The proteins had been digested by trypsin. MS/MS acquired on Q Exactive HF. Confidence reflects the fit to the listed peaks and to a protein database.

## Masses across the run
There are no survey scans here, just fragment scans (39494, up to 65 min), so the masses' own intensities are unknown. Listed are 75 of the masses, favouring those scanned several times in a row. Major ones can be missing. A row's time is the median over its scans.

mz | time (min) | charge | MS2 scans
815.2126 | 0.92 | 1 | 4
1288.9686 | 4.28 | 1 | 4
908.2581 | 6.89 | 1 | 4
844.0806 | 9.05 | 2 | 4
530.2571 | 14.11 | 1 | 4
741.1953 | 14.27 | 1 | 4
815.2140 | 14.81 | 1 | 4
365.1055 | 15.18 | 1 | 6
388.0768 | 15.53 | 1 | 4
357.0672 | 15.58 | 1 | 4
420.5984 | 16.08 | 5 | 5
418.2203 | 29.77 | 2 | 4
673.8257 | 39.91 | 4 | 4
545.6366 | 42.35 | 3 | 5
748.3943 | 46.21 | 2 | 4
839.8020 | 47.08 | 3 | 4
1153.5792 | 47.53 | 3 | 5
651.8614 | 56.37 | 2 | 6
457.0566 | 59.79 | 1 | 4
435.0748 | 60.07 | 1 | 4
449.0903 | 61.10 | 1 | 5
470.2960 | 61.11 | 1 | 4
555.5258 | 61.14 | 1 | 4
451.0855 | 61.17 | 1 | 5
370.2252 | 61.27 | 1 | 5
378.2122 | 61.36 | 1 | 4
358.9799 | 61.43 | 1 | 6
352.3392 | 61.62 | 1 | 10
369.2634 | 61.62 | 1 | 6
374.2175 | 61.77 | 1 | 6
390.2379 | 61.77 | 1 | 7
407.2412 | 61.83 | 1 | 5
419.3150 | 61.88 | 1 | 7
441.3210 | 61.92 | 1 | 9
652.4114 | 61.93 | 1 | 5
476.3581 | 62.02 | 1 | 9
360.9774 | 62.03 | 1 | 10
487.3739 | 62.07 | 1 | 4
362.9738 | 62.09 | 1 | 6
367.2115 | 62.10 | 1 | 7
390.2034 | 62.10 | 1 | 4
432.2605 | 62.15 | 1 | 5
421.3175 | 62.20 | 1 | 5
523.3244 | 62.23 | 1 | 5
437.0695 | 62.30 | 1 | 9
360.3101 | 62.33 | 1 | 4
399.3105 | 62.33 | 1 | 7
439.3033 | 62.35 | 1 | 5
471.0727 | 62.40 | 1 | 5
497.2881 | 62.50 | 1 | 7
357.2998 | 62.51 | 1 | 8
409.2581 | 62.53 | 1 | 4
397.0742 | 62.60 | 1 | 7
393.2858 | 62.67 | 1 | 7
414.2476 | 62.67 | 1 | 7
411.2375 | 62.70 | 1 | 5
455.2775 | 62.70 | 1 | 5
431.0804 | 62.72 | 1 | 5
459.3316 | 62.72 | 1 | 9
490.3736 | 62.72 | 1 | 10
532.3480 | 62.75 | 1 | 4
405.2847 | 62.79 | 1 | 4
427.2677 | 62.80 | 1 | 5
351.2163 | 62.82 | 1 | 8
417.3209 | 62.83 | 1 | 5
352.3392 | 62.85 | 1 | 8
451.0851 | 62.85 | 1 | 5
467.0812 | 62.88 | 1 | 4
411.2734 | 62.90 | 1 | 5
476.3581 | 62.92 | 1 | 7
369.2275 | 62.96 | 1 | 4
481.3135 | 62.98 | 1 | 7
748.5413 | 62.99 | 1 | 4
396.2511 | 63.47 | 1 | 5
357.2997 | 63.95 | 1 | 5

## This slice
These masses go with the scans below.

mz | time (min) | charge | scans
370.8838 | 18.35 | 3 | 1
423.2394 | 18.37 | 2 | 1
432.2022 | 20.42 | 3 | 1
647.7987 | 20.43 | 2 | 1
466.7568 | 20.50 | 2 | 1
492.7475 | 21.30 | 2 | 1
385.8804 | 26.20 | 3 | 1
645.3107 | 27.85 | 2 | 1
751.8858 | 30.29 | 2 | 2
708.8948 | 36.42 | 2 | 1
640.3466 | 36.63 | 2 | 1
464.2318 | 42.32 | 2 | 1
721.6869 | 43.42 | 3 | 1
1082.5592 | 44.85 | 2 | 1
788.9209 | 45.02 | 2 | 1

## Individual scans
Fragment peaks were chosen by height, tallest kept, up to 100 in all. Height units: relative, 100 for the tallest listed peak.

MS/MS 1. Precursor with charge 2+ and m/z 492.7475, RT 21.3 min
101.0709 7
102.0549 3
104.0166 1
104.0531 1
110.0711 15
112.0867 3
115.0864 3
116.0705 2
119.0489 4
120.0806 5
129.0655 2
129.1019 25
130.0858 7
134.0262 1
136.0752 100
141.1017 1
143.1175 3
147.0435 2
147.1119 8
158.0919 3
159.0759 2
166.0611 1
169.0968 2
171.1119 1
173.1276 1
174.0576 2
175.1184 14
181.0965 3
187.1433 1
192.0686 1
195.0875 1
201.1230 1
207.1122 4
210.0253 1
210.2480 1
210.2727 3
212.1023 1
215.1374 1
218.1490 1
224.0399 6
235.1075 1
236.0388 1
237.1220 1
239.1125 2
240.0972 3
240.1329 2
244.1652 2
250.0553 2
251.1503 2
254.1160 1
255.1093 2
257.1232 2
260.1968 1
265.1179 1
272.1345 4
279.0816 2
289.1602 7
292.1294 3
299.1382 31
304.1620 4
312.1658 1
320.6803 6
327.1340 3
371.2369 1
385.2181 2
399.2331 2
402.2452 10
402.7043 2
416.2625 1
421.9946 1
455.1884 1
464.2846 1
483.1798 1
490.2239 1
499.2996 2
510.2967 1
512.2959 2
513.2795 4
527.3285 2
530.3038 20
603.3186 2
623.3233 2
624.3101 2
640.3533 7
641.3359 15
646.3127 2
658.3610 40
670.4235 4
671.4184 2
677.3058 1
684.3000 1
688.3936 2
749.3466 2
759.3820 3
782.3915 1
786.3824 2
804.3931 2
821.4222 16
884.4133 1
Interpretation: YYQQLNR
Match probability: 0.99
Close rivals: nothing close
Assigned peaks:
mz,ion
136.0752,imm. Y
658.3610,y5
299.1382,a2
530.3038,y4
821.4222,y6
641.3359,y5-NH3
175.1184,y1
402.2452,y3
101.0709,imm. Q
289.1602,y2
513.2795,y4-NH3
272.1345,y2-NH3
327.1340,b2
112.0867,imm. R-NH3
158.0919,y1-NH3
292.1294,int(YQ)
512.2959,y4-H2O
385.2181,y3-NH3
257.1232,int(QQ)
402.7043,y6-NH3²⁺
804.3931,y6-NH3
455.1884,b3

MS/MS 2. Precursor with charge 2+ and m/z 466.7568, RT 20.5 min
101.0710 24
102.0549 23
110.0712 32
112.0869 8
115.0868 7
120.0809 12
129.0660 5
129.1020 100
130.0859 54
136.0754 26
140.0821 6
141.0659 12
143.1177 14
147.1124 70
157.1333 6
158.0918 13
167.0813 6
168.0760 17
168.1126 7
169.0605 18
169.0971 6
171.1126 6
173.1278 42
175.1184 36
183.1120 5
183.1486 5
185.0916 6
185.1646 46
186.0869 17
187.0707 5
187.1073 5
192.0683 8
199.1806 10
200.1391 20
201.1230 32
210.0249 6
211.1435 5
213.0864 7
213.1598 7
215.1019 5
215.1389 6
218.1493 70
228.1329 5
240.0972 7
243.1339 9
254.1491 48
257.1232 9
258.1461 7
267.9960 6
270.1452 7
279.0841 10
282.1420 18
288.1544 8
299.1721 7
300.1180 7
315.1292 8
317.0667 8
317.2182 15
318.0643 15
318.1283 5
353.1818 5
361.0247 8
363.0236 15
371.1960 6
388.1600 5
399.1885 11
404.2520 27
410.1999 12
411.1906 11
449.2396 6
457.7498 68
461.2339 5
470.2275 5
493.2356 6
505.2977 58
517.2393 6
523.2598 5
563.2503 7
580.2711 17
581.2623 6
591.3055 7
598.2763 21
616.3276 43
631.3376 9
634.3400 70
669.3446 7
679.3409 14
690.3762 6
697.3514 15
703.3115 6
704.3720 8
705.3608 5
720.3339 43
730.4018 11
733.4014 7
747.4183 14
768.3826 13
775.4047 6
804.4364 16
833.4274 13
Interpretation: QGIETSVAK
Match probability: 0.99
Close rivals: nothing close
Assigned peaks:
mz,ion
129.1020,y1-H2O
147.1124,y1
218.1493,y2
634.3400,y6
457.7498,precursor-H2O²⁺
505.2977,y5
130.0859,y1-NH3
616.3276,y6-H2O
201.1230,y2-NH3
404.2520,y4
101.0710,a1
102.0549,imm. E
598.2763,b6-H2O
200.1391,y2-H2O
169.0605,b2-NH3
282.1420,b3-NH3
168.0760,b2-H2O
186.0869,b2
317.2182,y3
697.3514,b7-H2O
143.1177,int(GI-CO)
747.4183,y7
768.3826,b8-H2O
158.0918,a2
410.1999,b4-H2O
411.1906,b4-NH3
730.4018,y7-NH3
243.1339,int(IE)
288.1544,int(TSV)
299.1721,b3
270.1452,int(TSV-H2O)
258.1461,int(SVA)
300.1180,int(ETS-H2O)
171.1126,int(GI)
215.1389,int(IE-CO)
169.0971,int(SV-H2O)
187.1073,int(SV)
318.1283,int(ETS)

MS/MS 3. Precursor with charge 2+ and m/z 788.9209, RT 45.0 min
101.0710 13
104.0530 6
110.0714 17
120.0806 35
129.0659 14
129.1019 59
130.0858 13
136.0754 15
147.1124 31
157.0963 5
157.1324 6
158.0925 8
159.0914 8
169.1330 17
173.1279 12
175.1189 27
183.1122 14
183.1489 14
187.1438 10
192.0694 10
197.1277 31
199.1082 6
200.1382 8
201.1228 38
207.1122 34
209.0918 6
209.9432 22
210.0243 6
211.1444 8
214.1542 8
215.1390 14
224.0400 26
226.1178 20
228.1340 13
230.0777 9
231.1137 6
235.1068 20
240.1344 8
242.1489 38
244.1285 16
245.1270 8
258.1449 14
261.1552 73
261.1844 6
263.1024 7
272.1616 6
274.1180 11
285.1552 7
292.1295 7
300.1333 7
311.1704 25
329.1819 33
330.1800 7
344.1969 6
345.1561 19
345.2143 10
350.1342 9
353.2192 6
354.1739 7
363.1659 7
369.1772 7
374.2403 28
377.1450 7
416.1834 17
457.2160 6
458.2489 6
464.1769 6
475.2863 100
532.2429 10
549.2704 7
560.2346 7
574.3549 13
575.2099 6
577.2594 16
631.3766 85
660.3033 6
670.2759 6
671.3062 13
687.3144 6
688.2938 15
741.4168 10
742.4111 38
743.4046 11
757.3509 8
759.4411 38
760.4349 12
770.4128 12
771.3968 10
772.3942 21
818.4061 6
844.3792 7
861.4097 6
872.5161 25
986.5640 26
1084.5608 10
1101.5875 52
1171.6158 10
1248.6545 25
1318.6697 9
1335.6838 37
Interpretation: GAISFDNLQGVTLNK
Match probability: 0.99
Close rivals: nothing close
Assigned peaks:
mz,ion
475.2863,y4
631.3766,y6
261.1552,y2
129.1019,y1-H2O
1101.5875,y10
742.4111,y7-NH3
242.1489,b3
759.4411,y7
201.1228,int(IS)
1335.6838,y12
120.0806,imm. F
207.1122,int(SF-CO)
329.1819,b4
197.1277,int(TL-H2O)
147.1124,y1
374.2403,y3
986.5640,y9
311.1704,b4-H2O
872.5161,y8
1248.6545,y11
235.1068,int(SF)
244.1285,y2-NH3
688.2938,b7-NH3
129.0659,b2
215.1390,int(TL)
183.1122,int(IS-H2O)
258.1449,int(GVT)
228.1340,int(NL)
574.3549,y5
101.0710,a2
130.0858,y1-NH3
173.1279,int(IS-CO)
741.4168,y7-H2O
187.1438,int(TL-CO)
350.1342,int(SFD)
230.0777,int(DN)
1318.6697,y12-NH3
240.1344,int(GVT-H2O)
200.1382,int(NL-CO)
214.1542,a3
377.1450,int(FDN)
263.1024,int(FD)
285.1552,int(QGV)
464.1769,int(SFDN)
272.1616,int(AIS)
818.4061,b8
687.3144,b7-H2O
157.0963,int(GV)

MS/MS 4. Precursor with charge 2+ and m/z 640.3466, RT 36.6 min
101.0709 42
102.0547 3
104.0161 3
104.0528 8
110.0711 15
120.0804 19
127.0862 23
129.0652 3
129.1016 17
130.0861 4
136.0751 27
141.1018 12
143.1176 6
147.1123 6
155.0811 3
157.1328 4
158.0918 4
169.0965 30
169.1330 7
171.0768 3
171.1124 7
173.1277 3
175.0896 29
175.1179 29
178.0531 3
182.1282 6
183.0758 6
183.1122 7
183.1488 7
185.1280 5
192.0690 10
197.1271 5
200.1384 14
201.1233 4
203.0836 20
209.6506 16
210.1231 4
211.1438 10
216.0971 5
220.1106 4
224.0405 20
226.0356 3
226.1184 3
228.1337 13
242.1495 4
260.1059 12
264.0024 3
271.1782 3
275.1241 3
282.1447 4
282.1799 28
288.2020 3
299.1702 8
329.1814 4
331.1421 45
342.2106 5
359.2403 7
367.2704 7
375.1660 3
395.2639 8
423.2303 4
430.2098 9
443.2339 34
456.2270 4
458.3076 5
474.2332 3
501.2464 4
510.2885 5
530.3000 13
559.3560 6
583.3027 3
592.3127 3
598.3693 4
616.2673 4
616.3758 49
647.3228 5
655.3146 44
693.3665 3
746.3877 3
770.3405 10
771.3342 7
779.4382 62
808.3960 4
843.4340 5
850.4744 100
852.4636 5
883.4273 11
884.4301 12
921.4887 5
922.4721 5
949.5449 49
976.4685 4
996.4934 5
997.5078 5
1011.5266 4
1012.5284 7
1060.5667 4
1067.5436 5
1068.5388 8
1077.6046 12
Interpretation: AMQVAYGTVALR
Match probability: 0.99
Close rivals: nothing close
Assigned peaks:
mz,ion
850.4744,y8
779.4382,y7
616.3758,y6
949.5449,y9
331.1421,b3
101.0709,imm. Q
175.0896,a2
175.1179,y1
136.0751,imm. Y
203.0836,b2
200.1384,int(QV-CO)
228.1337,int(QV)
530.3000,y10-H2O²⁺
260.1059,int(MQ)
1077.6046,y10
430.2098,b4
299.1702,int(QVA)
104.0528,imm. M
183.1122,int(TV-H2O)
171.1124,int(VA)
359.2403,y3
559.3560,y5
143.1176,int(VA-CO)
342.2106,y3-NH3
458.3076,y4
185.1280,int(AL)
1060.5667,y10-NH3
157.1328,int(AL-CO)
329.1814,int(GTVA)
598.3693,y6-H2O
158.0918,y1-NH3
201.1233,int(TV)
501.2464,b5
288.2020,y2
173.1277,int(TV-CO)
271.1782,y2-NH3

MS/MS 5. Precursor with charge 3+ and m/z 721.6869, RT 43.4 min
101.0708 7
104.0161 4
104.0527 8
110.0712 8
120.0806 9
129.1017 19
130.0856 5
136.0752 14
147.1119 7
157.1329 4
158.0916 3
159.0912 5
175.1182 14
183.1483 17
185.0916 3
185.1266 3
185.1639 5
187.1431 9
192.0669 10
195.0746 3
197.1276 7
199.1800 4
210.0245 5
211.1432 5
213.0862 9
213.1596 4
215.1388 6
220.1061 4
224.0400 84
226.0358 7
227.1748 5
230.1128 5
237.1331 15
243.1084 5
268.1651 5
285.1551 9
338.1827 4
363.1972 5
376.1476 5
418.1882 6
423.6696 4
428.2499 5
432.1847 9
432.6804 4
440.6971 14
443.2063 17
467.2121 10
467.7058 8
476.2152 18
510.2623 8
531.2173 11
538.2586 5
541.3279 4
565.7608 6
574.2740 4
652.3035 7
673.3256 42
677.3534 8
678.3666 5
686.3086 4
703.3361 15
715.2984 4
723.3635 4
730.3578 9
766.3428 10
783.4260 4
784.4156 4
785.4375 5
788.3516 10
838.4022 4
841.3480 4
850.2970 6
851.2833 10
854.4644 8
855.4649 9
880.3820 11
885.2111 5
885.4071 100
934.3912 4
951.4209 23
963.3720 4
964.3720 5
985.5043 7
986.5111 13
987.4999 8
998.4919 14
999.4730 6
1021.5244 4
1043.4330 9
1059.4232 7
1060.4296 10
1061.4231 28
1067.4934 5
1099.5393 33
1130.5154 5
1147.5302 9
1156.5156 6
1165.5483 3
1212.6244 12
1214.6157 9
Interpretation: VHTEANNNALTLPDYFTSR
Match probability: 0.99
Close rivals: nothing close
Assigned peaks:
mz,ion
885.4071,y7
673.3256,y5
1099.5393,y9
951.4209,b9
476.2152,b9²⁺
443.2063,y7²⁺
183.1483,int(LP-CO)
237.1331,b2
440.6971,b8²⁺
998.4919,y8
175.1182,y1
136.0752,imm. Y
1212.6244,y10
880.3820,b8
788.3516,y6
467.2121,b9-H2O²⁺
766.3428,b7
1147.5302,b11-H2O
120.0806,imm. F
213.0862,int(PD)
432.1847,b8-NH3²⁺
187.1431,int(LT-CO)
110.0712,imm. H
510.2623,y4
467.7058,b9-NH3²⁺
652.3035,b6
197.1276,int(LT-H2O)
215.1388,int(LT)
211.1432,int(LP)
538.2586,b5
363.1972,y3
376.1476,int(PDY)
574.2740,b11-H2O²⁺
338.1827,b3
157.1329,int(AL-CO)
934.3912,b9-NH3
185.0916,int(PD-CO)
185.1266,int(AL)
158.0916,y1-NH3
1165.5483,b11

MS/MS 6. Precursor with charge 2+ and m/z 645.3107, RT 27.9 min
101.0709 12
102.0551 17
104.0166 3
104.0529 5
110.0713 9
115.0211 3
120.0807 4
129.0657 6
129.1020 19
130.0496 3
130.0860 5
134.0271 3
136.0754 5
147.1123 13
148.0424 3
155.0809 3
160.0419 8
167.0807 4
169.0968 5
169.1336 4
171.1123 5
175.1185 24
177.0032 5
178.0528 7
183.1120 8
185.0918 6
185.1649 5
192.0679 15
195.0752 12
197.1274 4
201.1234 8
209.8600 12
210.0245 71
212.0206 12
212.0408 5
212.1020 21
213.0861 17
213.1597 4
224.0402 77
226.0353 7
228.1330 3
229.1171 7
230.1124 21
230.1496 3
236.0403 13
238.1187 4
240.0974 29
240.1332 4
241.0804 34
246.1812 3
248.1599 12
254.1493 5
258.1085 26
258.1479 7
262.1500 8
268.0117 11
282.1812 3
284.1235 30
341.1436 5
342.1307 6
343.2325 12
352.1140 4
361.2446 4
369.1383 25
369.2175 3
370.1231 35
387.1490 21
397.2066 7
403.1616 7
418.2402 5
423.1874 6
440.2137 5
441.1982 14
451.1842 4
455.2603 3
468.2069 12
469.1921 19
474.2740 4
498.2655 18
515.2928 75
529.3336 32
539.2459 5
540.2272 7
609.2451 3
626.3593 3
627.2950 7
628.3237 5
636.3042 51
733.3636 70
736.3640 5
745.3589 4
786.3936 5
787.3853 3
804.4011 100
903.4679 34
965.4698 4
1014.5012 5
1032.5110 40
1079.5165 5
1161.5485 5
Interpretation: QEEVASMPGVSR
Match probability: 0.99
Close rivals: nothing close
Assigned peaks:
mz,ion
804.4011,y8
515.2928,y5
733.3636,y7
636.3042,precursor-H2O²⁺
1032.5110,y10
370.1231,b3-NH3
903.4679,y9
241.0804,b2-NH3
240.0974,b2-H2O
258.1085,b2
369.1383,b3-H2O
175.1185,y1
387.1490,b3
230.1124,a2
469.1921,b4-NH3
498.2655,y5-NH3
102.0551,imm. E
101.0709,a1
468.2069,b4-H2O
262.1500,y2
201.1234,int(EV-CO)
540.2272,b5-NH3
229.1171,int(EV)
1014.5012,y10-H2O
418.2402,y4
628.3237,y6-H2O
171.1123,int(VA)
1161.5485,y11
786.3936,y8-H2O
539.2459,b5-H2O
254.1493,int(PGV)
104.0529,imm. M
155.0809,int(PG)

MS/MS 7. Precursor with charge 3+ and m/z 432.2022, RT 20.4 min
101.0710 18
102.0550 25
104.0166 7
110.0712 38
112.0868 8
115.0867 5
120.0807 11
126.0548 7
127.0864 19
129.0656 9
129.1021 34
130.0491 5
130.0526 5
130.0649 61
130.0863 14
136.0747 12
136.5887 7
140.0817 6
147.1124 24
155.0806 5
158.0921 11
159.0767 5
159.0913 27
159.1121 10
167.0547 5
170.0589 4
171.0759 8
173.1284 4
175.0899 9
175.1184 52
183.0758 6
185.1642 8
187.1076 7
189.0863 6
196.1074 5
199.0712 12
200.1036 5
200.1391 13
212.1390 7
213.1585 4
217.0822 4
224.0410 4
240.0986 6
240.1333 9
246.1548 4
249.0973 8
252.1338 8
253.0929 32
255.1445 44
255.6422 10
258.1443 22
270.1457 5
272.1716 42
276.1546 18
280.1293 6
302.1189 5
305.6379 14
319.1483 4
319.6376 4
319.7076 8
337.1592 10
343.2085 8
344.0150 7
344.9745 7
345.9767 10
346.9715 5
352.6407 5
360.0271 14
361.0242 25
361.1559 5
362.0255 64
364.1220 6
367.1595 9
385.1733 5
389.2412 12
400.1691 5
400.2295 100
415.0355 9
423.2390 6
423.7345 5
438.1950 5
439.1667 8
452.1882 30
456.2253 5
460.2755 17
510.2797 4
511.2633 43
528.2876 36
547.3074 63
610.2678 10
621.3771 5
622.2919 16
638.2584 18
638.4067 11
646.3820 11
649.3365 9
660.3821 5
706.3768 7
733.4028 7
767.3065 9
Interpretation: AQHDWEQGAPR
Match probability: 0.99
Close rivals: nothing close
Assigned peaks:
mz,ion
400.2295,y4
175.1184,y1
255.1445,y2-NH3
511.2633,y5-NH3
272.1716,y2
110.0712,imm. H
528.2876,y5
452.1882,b4
159.0913,imm. W
102.0550,imm. E
101.0710,imm. Q
638.2584,b5
158.0921,y1-NH3
610.2678,a5
337.1592,b3
767.3065,b6
112.0868,imm. R-NH3
343.2085,y3
136.5887,y2²⁺
183.0758,b2-NH3
200.1036,b2
319.6376,b5²⁺
319.1483,b3-H2O

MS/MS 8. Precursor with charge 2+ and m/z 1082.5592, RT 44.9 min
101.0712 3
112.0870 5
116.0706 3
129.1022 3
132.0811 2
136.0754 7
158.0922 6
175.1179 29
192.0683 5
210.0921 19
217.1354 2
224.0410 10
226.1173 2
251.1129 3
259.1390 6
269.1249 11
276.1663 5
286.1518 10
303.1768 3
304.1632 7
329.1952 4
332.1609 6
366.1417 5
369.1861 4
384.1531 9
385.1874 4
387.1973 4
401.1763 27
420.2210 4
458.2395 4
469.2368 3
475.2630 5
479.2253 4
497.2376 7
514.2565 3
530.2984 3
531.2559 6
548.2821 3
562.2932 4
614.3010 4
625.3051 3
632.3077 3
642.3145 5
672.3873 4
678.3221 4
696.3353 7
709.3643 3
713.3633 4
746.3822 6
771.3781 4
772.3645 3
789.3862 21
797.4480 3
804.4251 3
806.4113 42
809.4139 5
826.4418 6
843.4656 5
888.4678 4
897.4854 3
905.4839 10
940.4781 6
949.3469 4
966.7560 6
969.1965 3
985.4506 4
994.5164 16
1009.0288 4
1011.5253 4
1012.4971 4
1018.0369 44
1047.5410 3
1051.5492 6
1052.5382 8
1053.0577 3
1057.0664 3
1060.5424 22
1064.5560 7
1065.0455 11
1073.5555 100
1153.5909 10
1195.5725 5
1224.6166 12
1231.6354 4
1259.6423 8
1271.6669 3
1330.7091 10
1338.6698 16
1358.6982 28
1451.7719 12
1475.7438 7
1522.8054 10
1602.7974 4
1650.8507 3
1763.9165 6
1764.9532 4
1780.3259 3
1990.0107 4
Interpretation: ERDLQALNATFVPFSAQTR
Match probability: 0.99
Close rivals: nothing close
Assigned peaks:
mz,ion
1073.5555,precursor-H2O²⁺
1018.0369,y18²⁺
806.4113,y7
175.1179,y1
1358.6982,b12
401.1763,b3
789.3862,y7-NH3
1338.6698,y12
1224.6166,y11
1451.7719,y13
269.1249,b2-NH3
905.4839,y8
1330.7091,a12
1153.5909,y10
1522.8054,y14
286.1518,b2
384.1531,b3-NH3
1052.5382,y9
1259.6423,b11
696.3353,b6-NH3
497.2376,b4-NH3
826.4418,b7
259.1390,y2-NH3
158.0922,y1-NH3
531.2559,int(PFSAQ)
332.1609,int(PFS)
1763.9165,y16
940.4781,b8
475.2630,y4
642.3145,b5
809.4139,b7-NH3
276.1663,y2
112.0870,imm. R-NH3
1011.5253,b9
387.1973,y3-NH3
1231.6354,a11
562.2932,y5
888.4678,y8-NH3
713.3633,b6
1990.0107,b18
1602.7974,b14
1009.0288,y18-H2O²⁺
458.2395,y4-NH3
625.3051,b5-NH3
1650.8507,y15
514.2565,b4
548.2821,b10-NH3²⁺
101.0712,imm. Q
709.3643,y6

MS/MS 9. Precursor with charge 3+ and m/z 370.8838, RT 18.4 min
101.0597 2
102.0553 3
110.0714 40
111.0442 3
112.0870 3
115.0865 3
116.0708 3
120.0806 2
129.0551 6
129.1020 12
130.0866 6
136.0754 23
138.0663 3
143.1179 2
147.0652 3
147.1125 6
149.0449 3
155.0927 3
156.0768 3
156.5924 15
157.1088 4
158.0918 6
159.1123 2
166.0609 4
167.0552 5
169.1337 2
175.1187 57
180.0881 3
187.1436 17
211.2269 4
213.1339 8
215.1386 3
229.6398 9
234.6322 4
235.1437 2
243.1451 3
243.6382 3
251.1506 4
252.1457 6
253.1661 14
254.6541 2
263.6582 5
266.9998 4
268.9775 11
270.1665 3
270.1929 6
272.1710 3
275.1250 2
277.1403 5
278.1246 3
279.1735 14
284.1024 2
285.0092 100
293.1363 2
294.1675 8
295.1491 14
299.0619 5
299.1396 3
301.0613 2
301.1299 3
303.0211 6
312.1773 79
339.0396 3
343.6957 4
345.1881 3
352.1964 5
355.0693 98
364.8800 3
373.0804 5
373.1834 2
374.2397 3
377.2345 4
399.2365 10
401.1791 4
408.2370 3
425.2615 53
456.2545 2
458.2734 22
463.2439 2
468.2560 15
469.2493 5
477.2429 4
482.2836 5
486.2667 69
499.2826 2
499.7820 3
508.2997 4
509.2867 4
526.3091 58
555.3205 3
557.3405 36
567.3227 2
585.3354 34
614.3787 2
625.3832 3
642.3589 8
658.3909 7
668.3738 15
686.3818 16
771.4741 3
Interpretation: IRESVTIHR
Match probability: 0.99
Close rivals: nothing close
Assigned peaks:
mz,ion
312.1773,y2
486.2667,b4
526.3091,y4
175.1187,y1
425.2615,y3
110.0714,imm. H
557.3405,a5
585.3354,b5
458.2734,a4
187.1436,int(TI-CO)
686.3818,b6
156.5924,y2²⁺
468.2560,b4-H2O
668.3738,b6-H2O
295.1491,y2-NH3
253.1661,b2-NH3
399.2365,b3
294.1675,y2-H2O
213.1339,y3²⁺
658.3909,a6
158.0918,y1-NH3
270.1929,b2
263.6582,y4²⁺
352.1964,int(TIH)
508.2997,y4-H2O
251.1506,int(IH)
157.1088,y1-H2O
509.2867,y4-NH3
343.6957,b6²⁺
234.6322,b4-H2O²⁺
112.0870,imm. R-NH3
364.8800,precursor-H2O³⁺
243.6382,b4²⁺
408.2370,y3-NH3
102.0553,imm. E
625.3832,y5
215.1386,int(TI)
373.1834,int(RES)
567.3227,b5-H2O
499.2826,y8²⁺
254.6541,y4-H2O²⁺

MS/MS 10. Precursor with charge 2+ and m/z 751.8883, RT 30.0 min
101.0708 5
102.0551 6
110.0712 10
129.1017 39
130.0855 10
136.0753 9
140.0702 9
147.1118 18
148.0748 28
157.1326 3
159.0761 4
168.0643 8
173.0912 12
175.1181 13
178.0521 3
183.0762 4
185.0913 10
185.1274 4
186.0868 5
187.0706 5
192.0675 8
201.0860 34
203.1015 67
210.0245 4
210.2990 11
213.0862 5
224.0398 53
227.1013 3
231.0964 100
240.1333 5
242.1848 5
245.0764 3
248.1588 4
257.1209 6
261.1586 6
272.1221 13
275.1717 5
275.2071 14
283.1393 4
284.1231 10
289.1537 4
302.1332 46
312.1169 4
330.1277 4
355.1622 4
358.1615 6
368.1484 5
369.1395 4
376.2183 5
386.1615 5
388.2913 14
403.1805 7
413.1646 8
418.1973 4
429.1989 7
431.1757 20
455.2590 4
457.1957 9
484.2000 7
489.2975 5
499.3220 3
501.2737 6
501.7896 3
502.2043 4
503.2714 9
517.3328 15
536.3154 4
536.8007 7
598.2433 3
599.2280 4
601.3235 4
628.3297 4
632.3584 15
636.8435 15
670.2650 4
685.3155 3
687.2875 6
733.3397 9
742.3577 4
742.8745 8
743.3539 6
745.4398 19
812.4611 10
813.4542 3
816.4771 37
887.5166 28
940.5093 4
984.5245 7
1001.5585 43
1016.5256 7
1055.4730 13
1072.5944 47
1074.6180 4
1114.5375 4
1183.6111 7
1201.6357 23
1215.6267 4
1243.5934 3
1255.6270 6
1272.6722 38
Interpretation: TEAEANAALDELKK
Match probability: 0.99
Close rivals: nothing close
Assigned peaks:
mz,ion
231.0964,b2
203.1015,a2
1072.5944,y10
302.1332,b3
1001.5585,y9
129.1017,y1-H2O
1272.6722,y12
816.4771,y7
201.0860,int(EA)
887.5166,y8
1201.6357,y11
431.1757,b4
745.4398,y6
147.1118,y1
636.8435,y12²⁺
632.3584,y5
517.3328,y4
388.2913,y3
275.2071,y2
272.1221,int(AEA)
173.0912,int(EA-CO)
284.1231,b3-H2O
130.0855,y1-NH3
742.8745,precursor-H2O²⁺
413.1646,b4-H2O
536.8007,y10²⁺
984.5245,y9-NH3
403.1805,a4
484.2000,b5-H2O
429.1989,int(ALDE)
687.2875,b7
358.1615,int(LDE)
102.0551,imm. E
257.1209,int(ANA)
186.0868,int(AN)
213.0862,b2-H2O
242.1848,int(LK)
312.1169,int(EAE-H2O)
183.0762,int(EA-H2O)
599.2280,b6-NH3
628.3297,y12-NH3²⁺
330.1277,int(EAE)
601.3235,y11²⁺
670.2650,b7-NH3
185.1274,int(AL)
499.3220,y4-H2O
245.0764,int(DE)
157.1326,int(AL-CO)
598.2433,b6-H2O

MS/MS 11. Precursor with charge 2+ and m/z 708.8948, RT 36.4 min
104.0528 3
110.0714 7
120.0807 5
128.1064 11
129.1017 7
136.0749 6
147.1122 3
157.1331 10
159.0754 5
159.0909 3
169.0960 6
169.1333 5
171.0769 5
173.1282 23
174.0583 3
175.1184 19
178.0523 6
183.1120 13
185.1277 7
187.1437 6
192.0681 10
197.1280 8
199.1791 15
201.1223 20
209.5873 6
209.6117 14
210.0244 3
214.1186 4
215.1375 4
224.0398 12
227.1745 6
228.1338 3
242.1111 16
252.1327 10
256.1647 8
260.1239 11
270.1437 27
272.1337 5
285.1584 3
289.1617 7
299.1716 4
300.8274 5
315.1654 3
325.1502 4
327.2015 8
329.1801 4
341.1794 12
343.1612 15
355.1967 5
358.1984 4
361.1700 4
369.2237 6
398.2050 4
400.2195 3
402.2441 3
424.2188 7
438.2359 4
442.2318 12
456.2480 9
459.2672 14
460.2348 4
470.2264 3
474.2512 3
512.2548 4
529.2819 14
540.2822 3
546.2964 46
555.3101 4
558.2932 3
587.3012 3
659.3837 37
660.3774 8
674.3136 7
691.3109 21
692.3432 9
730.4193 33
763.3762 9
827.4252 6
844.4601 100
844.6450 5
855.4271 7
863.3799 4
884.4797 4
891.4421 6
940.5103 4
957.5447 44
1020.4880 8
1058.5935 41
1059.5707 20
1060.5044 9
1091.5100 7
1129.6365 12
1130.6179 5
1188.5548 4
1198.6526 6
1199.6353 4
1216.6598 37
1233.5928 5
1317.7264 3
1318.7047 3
Interpretation: VTSATINAISGLNR
Match probability: 0.99
Close rivals: nothing close
Assigned peaks:
mz,ion
844.4601,y8
546.2964,y5
957.5447,y9
1058.5935,y10
1216.6598,y12
659.3837,y6
730.4193,y7
270.1437,b3-H2O
173.1282,a2
201.1223,b2
175.1184,y1
242.1111,int(TSA-H2O)
459.2672,y4
183.1120,b2-H2O
1129.6365,y11
442.2318,b5-H2O
341.1794,b4-H2O
260.1239,int(TSA)
157.1331,int(AI-CO)
197.1280,int(TI-H2O)
185.1277,int(AI)
289.1617,y2
827.4252,y8-NH3
187.1437,int(TI-CO)
1198.6526,y12-H2O
272.1337,y2-NH3
159.0754,int(SA)
329.1801,int(TIN)
215.1375,int(TI)
1199.6353,y12-NH3
460.2348,b5
940.5103,b10-H2O
555.3101,b6-H2O
361.1700,int(TSAT)
299.1716,int(INA)
1317.7264,y13
400.2195,int(ATIN)
228.1338,int(IN)
402.2441,y3

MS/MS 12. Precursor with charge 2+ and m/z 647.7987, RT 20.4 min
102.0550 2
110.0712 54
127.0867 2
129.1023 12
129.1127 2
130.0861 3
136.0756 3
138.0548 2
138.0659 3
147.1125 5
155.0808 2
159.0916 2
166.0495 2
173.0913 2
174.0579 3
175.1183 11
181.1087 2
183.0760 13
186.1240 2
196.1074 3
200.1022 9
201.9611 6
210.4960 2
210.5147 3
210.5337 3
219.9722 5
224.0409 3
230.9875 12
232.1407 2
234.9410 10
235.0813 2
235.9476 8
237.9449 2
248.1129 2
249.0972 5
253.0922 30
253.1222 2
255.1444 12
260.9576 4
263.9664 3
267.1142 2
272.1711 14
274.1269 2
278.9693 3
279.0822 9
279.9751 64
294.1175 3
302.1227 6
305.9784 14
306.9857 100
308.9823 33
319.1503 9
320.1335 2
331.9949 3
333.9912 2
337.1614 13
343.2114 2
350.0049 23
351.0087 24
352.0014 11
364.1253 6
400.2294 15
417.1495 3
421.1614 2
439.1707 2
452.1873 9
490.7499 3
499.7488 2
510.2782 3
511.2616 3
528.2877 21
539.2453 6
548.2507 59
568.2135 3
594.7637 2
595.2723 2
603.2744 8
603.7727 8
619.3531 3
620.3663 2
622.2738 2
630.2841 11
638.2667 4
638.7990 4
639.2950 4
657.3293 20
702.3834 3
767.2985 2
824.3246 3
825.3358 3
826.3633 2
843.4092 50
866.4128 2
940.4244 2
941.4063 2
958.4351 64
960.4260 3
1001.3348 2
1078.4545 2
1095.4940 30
The same neutral mass as scan 7, in a different charge state and at about the same time. The peaks in common include that scan's b3, b4, b5, y1, y2, y3, y4 and y5.
Interpretation: AQHDWEQGAPR
Match probability: 0.99
Close rivals: nothing close
Assigned peaks:
mz,ion
958.4351,y8
548.2507,y9²⁺
110.0712,imm. H
843.4092,y7
1095.4940,y9
253.0922,int(HD)
528.2877,y5
657.3293,y6
400.2294,y4
272.1711,y2
337.1614,b3
183.0760,b2-NH3
255.1444,y2-NH3
175.1183,y1
452.1873,b4
319.1503,b3-H2O
200.1022,b2
603.7727,y10-NH3²⁺
603.2744,y10-H2O²⁺
539.2453,y9-H2O²⁺
639.2950,precursor-H2O²⁺ isotope
638.2667,b5
638.7990,precursor-H2O²⁺
511.2616,y5-NH3
568.2135,int(HDWE)
129.1127,imm. R
439.1707,int(HDW)
940.4244,y8-H2O
343.2114,y3
102.0550,imm. E
941.4063,y8-NH3
159.0916,imm. W
320.1335,b3-NH3

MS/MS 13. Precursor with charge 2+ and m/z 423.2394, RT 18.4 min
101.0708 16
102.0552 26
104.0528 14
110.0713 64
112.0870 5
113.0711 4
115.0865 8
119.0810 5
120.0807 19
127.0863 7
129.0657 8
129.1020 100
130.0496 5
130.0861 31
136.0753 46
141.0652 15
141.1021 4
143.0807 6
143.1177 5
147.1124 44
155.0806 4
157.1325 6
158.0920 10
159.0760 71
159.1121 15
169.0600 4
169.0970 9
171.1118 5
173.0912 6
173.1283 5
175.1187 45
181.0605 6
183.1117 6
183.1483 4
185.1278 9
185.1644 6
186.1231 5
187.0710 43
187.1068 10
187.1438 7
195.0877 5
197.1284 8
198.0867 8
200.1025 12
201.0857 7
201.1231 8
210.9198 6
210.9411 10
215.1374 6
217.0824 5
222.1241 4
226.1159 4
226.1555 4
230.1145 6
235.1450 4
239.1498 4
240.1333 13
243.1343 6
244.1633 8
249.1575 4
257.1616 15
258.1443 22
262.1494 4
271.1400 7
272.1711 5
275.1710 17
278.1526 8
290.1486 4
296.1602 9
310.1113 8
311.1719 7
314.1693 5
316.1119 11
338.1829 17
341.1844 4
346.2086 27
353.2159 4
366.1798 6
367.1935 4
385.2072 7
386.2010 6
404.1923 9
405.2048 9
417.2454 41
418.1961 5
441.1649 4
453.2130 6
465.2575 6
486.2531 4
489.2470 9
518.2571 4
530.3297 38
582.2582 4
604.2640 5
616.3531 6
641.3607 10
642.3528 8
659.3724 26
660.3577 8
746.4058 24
Interpretation: VSELAAQK
Match probability: 0.99
Close rivals: nothing close
Assigned peaks:
mz,ion
129.1020,y1-H2O
147.1124,y1
417.2454,y4
530.3297,y5
130.0861,y1-NH3
346.2086,y3
102.0552,imm. E
659.3724,y6
746.4058,y7
258.1443,y2-NH3
275.1710,y2
101.0708,imm. Q
159.1121,a2
257.1616,y2-H2O
641.3607,y6-H2O
187.1068,b2
169.0970,b2-H2O
296.1602,int(ELA-H2O)
385.2072,int(ELAA)
271.1400,int(AAQ)
314.1693,int(ELA)

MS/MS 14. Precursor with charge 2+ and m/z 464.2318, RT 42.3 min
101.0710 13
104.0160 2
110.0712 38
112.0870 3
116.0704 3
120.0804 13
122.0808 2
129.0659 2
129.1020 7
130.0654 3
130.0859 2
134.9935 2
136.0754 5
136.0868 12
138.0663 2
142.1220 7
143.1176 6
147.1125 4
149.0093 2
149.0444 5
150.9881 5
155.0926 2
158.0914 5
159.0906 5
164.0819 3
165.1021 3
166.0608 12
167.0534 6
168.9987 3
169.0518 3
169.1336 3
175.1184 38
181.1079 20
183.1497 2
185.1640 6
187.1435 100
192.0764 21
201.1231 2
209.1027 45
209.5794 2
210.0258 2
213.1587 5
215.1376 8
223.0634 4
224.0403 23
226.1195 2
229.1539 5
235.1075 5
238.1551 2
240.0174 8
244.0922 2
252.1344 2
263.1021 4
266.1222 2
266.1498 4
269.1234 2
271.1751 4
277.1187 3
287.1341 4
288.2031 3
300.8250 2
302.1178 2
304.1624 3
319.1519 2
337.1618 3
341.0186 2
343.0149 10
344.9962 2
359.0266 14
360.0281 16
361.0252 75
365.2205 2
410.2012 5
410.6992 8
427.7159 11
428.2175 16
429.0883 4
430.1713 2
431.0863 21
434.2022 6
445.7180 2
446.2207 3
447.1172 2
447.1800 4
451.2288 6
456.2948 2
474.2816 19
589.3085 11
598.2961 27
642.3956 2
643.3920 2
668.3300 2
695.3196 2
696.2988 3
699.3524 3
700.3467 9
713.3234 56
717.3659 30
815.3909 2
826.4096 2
Interpretation: TIDFFER
Match probability: 0.99
Close rivals: nothing close
Assigned peaks:
mz,ion
187.1435,a2
713.3234,y5
175.1184,y1
598.2961,y4
120.0804,imm. F
215.1376,b2
451.2288,y3
434.2022,y3-NH3
158.0914,y1-NH3
287.1341,y2-NH3
696.2988,y5-NH3
112.0870,imm. R-NH3
304.1624,y2
695.3196,y5-H2O
826.4096,y6

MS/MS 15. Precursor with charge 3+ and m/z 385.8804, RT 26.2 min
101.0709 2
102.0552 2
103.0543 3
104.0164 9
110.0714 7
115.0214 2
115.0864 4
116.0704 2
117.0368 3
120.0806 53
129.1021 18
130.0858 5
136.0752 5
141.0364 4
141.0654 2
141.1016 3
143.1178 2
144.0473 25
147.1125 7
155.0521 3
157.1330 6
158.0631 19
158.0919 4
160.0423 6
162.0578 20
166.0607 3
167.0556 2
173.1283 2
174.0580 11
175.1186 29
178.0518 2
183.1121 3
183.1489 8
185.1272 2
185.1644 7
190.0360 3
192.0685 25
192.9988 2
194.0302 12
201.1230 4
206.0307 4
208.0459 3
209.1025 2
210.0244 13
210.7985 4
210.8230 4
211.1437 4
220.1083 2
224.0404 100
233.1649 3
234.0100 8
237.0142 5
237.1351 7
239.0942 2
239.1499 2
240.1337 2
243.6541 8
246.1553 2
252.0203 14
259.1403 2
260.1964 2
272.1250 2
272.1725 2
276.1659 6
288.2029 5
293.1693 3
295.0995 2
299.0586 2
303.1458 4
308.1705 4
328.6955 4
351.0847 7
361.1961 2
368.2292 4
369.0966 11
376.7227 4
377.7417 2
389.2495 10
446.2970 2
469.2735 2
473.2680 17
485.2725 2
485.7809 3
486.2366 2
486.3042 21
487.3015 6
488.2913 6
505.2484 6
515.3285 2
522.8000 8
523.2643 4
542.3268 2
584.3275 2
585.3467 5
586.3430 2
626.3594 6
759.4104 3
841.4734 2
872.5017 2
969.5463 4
Interpretation: VHAAGSFPLTR
Match probability: 0.98
Close rivals: nothing close
Assigned peaks:
mz,ion
120.0806,imm. F
175.1186,y1
486.3042,y4
389.2495,y3
243.6541,y4²⁺
237.1351,b2
110.0714,imm. H
276.1659,y2
505.2484,b6-H2O
158.0919,y1-NH3
523.2643,b6
308.1705,b3
759.4104,y7-H2O
469.2735,y4-NH3
259.1403,y2-NH3
361.1961,b4-H2O

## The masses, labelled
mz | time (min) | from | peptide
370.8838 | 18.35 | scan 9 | IRESVTIHR
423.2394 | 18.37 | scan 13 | VSELAAQK
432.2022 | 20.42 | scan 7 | AQHDWEQGAPR
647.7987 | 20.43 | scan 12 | AQHDWEQGAPR
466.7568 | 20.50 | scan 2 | QGIETSVAK
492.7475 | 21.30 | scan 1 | YYQQLNR
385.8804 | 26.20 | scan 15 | VHAAGSFPLTR
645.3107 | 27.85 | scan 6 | QEEVASMPGVSR
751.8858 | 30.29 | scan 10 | TEAEANAALDELKK
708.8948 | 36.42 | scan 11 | VTSATINAISGLNR
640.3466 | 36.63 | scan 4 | AMQVAYGTVALR
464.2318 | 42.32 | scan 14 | TIDFFER
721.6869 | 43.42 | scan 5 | VHTEANNNALTLPDYFTSR
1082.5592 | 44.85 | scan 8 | ERDLQALNATFVPFSAQTR
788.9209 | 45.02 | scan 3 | GAISFDNLQGVTLNK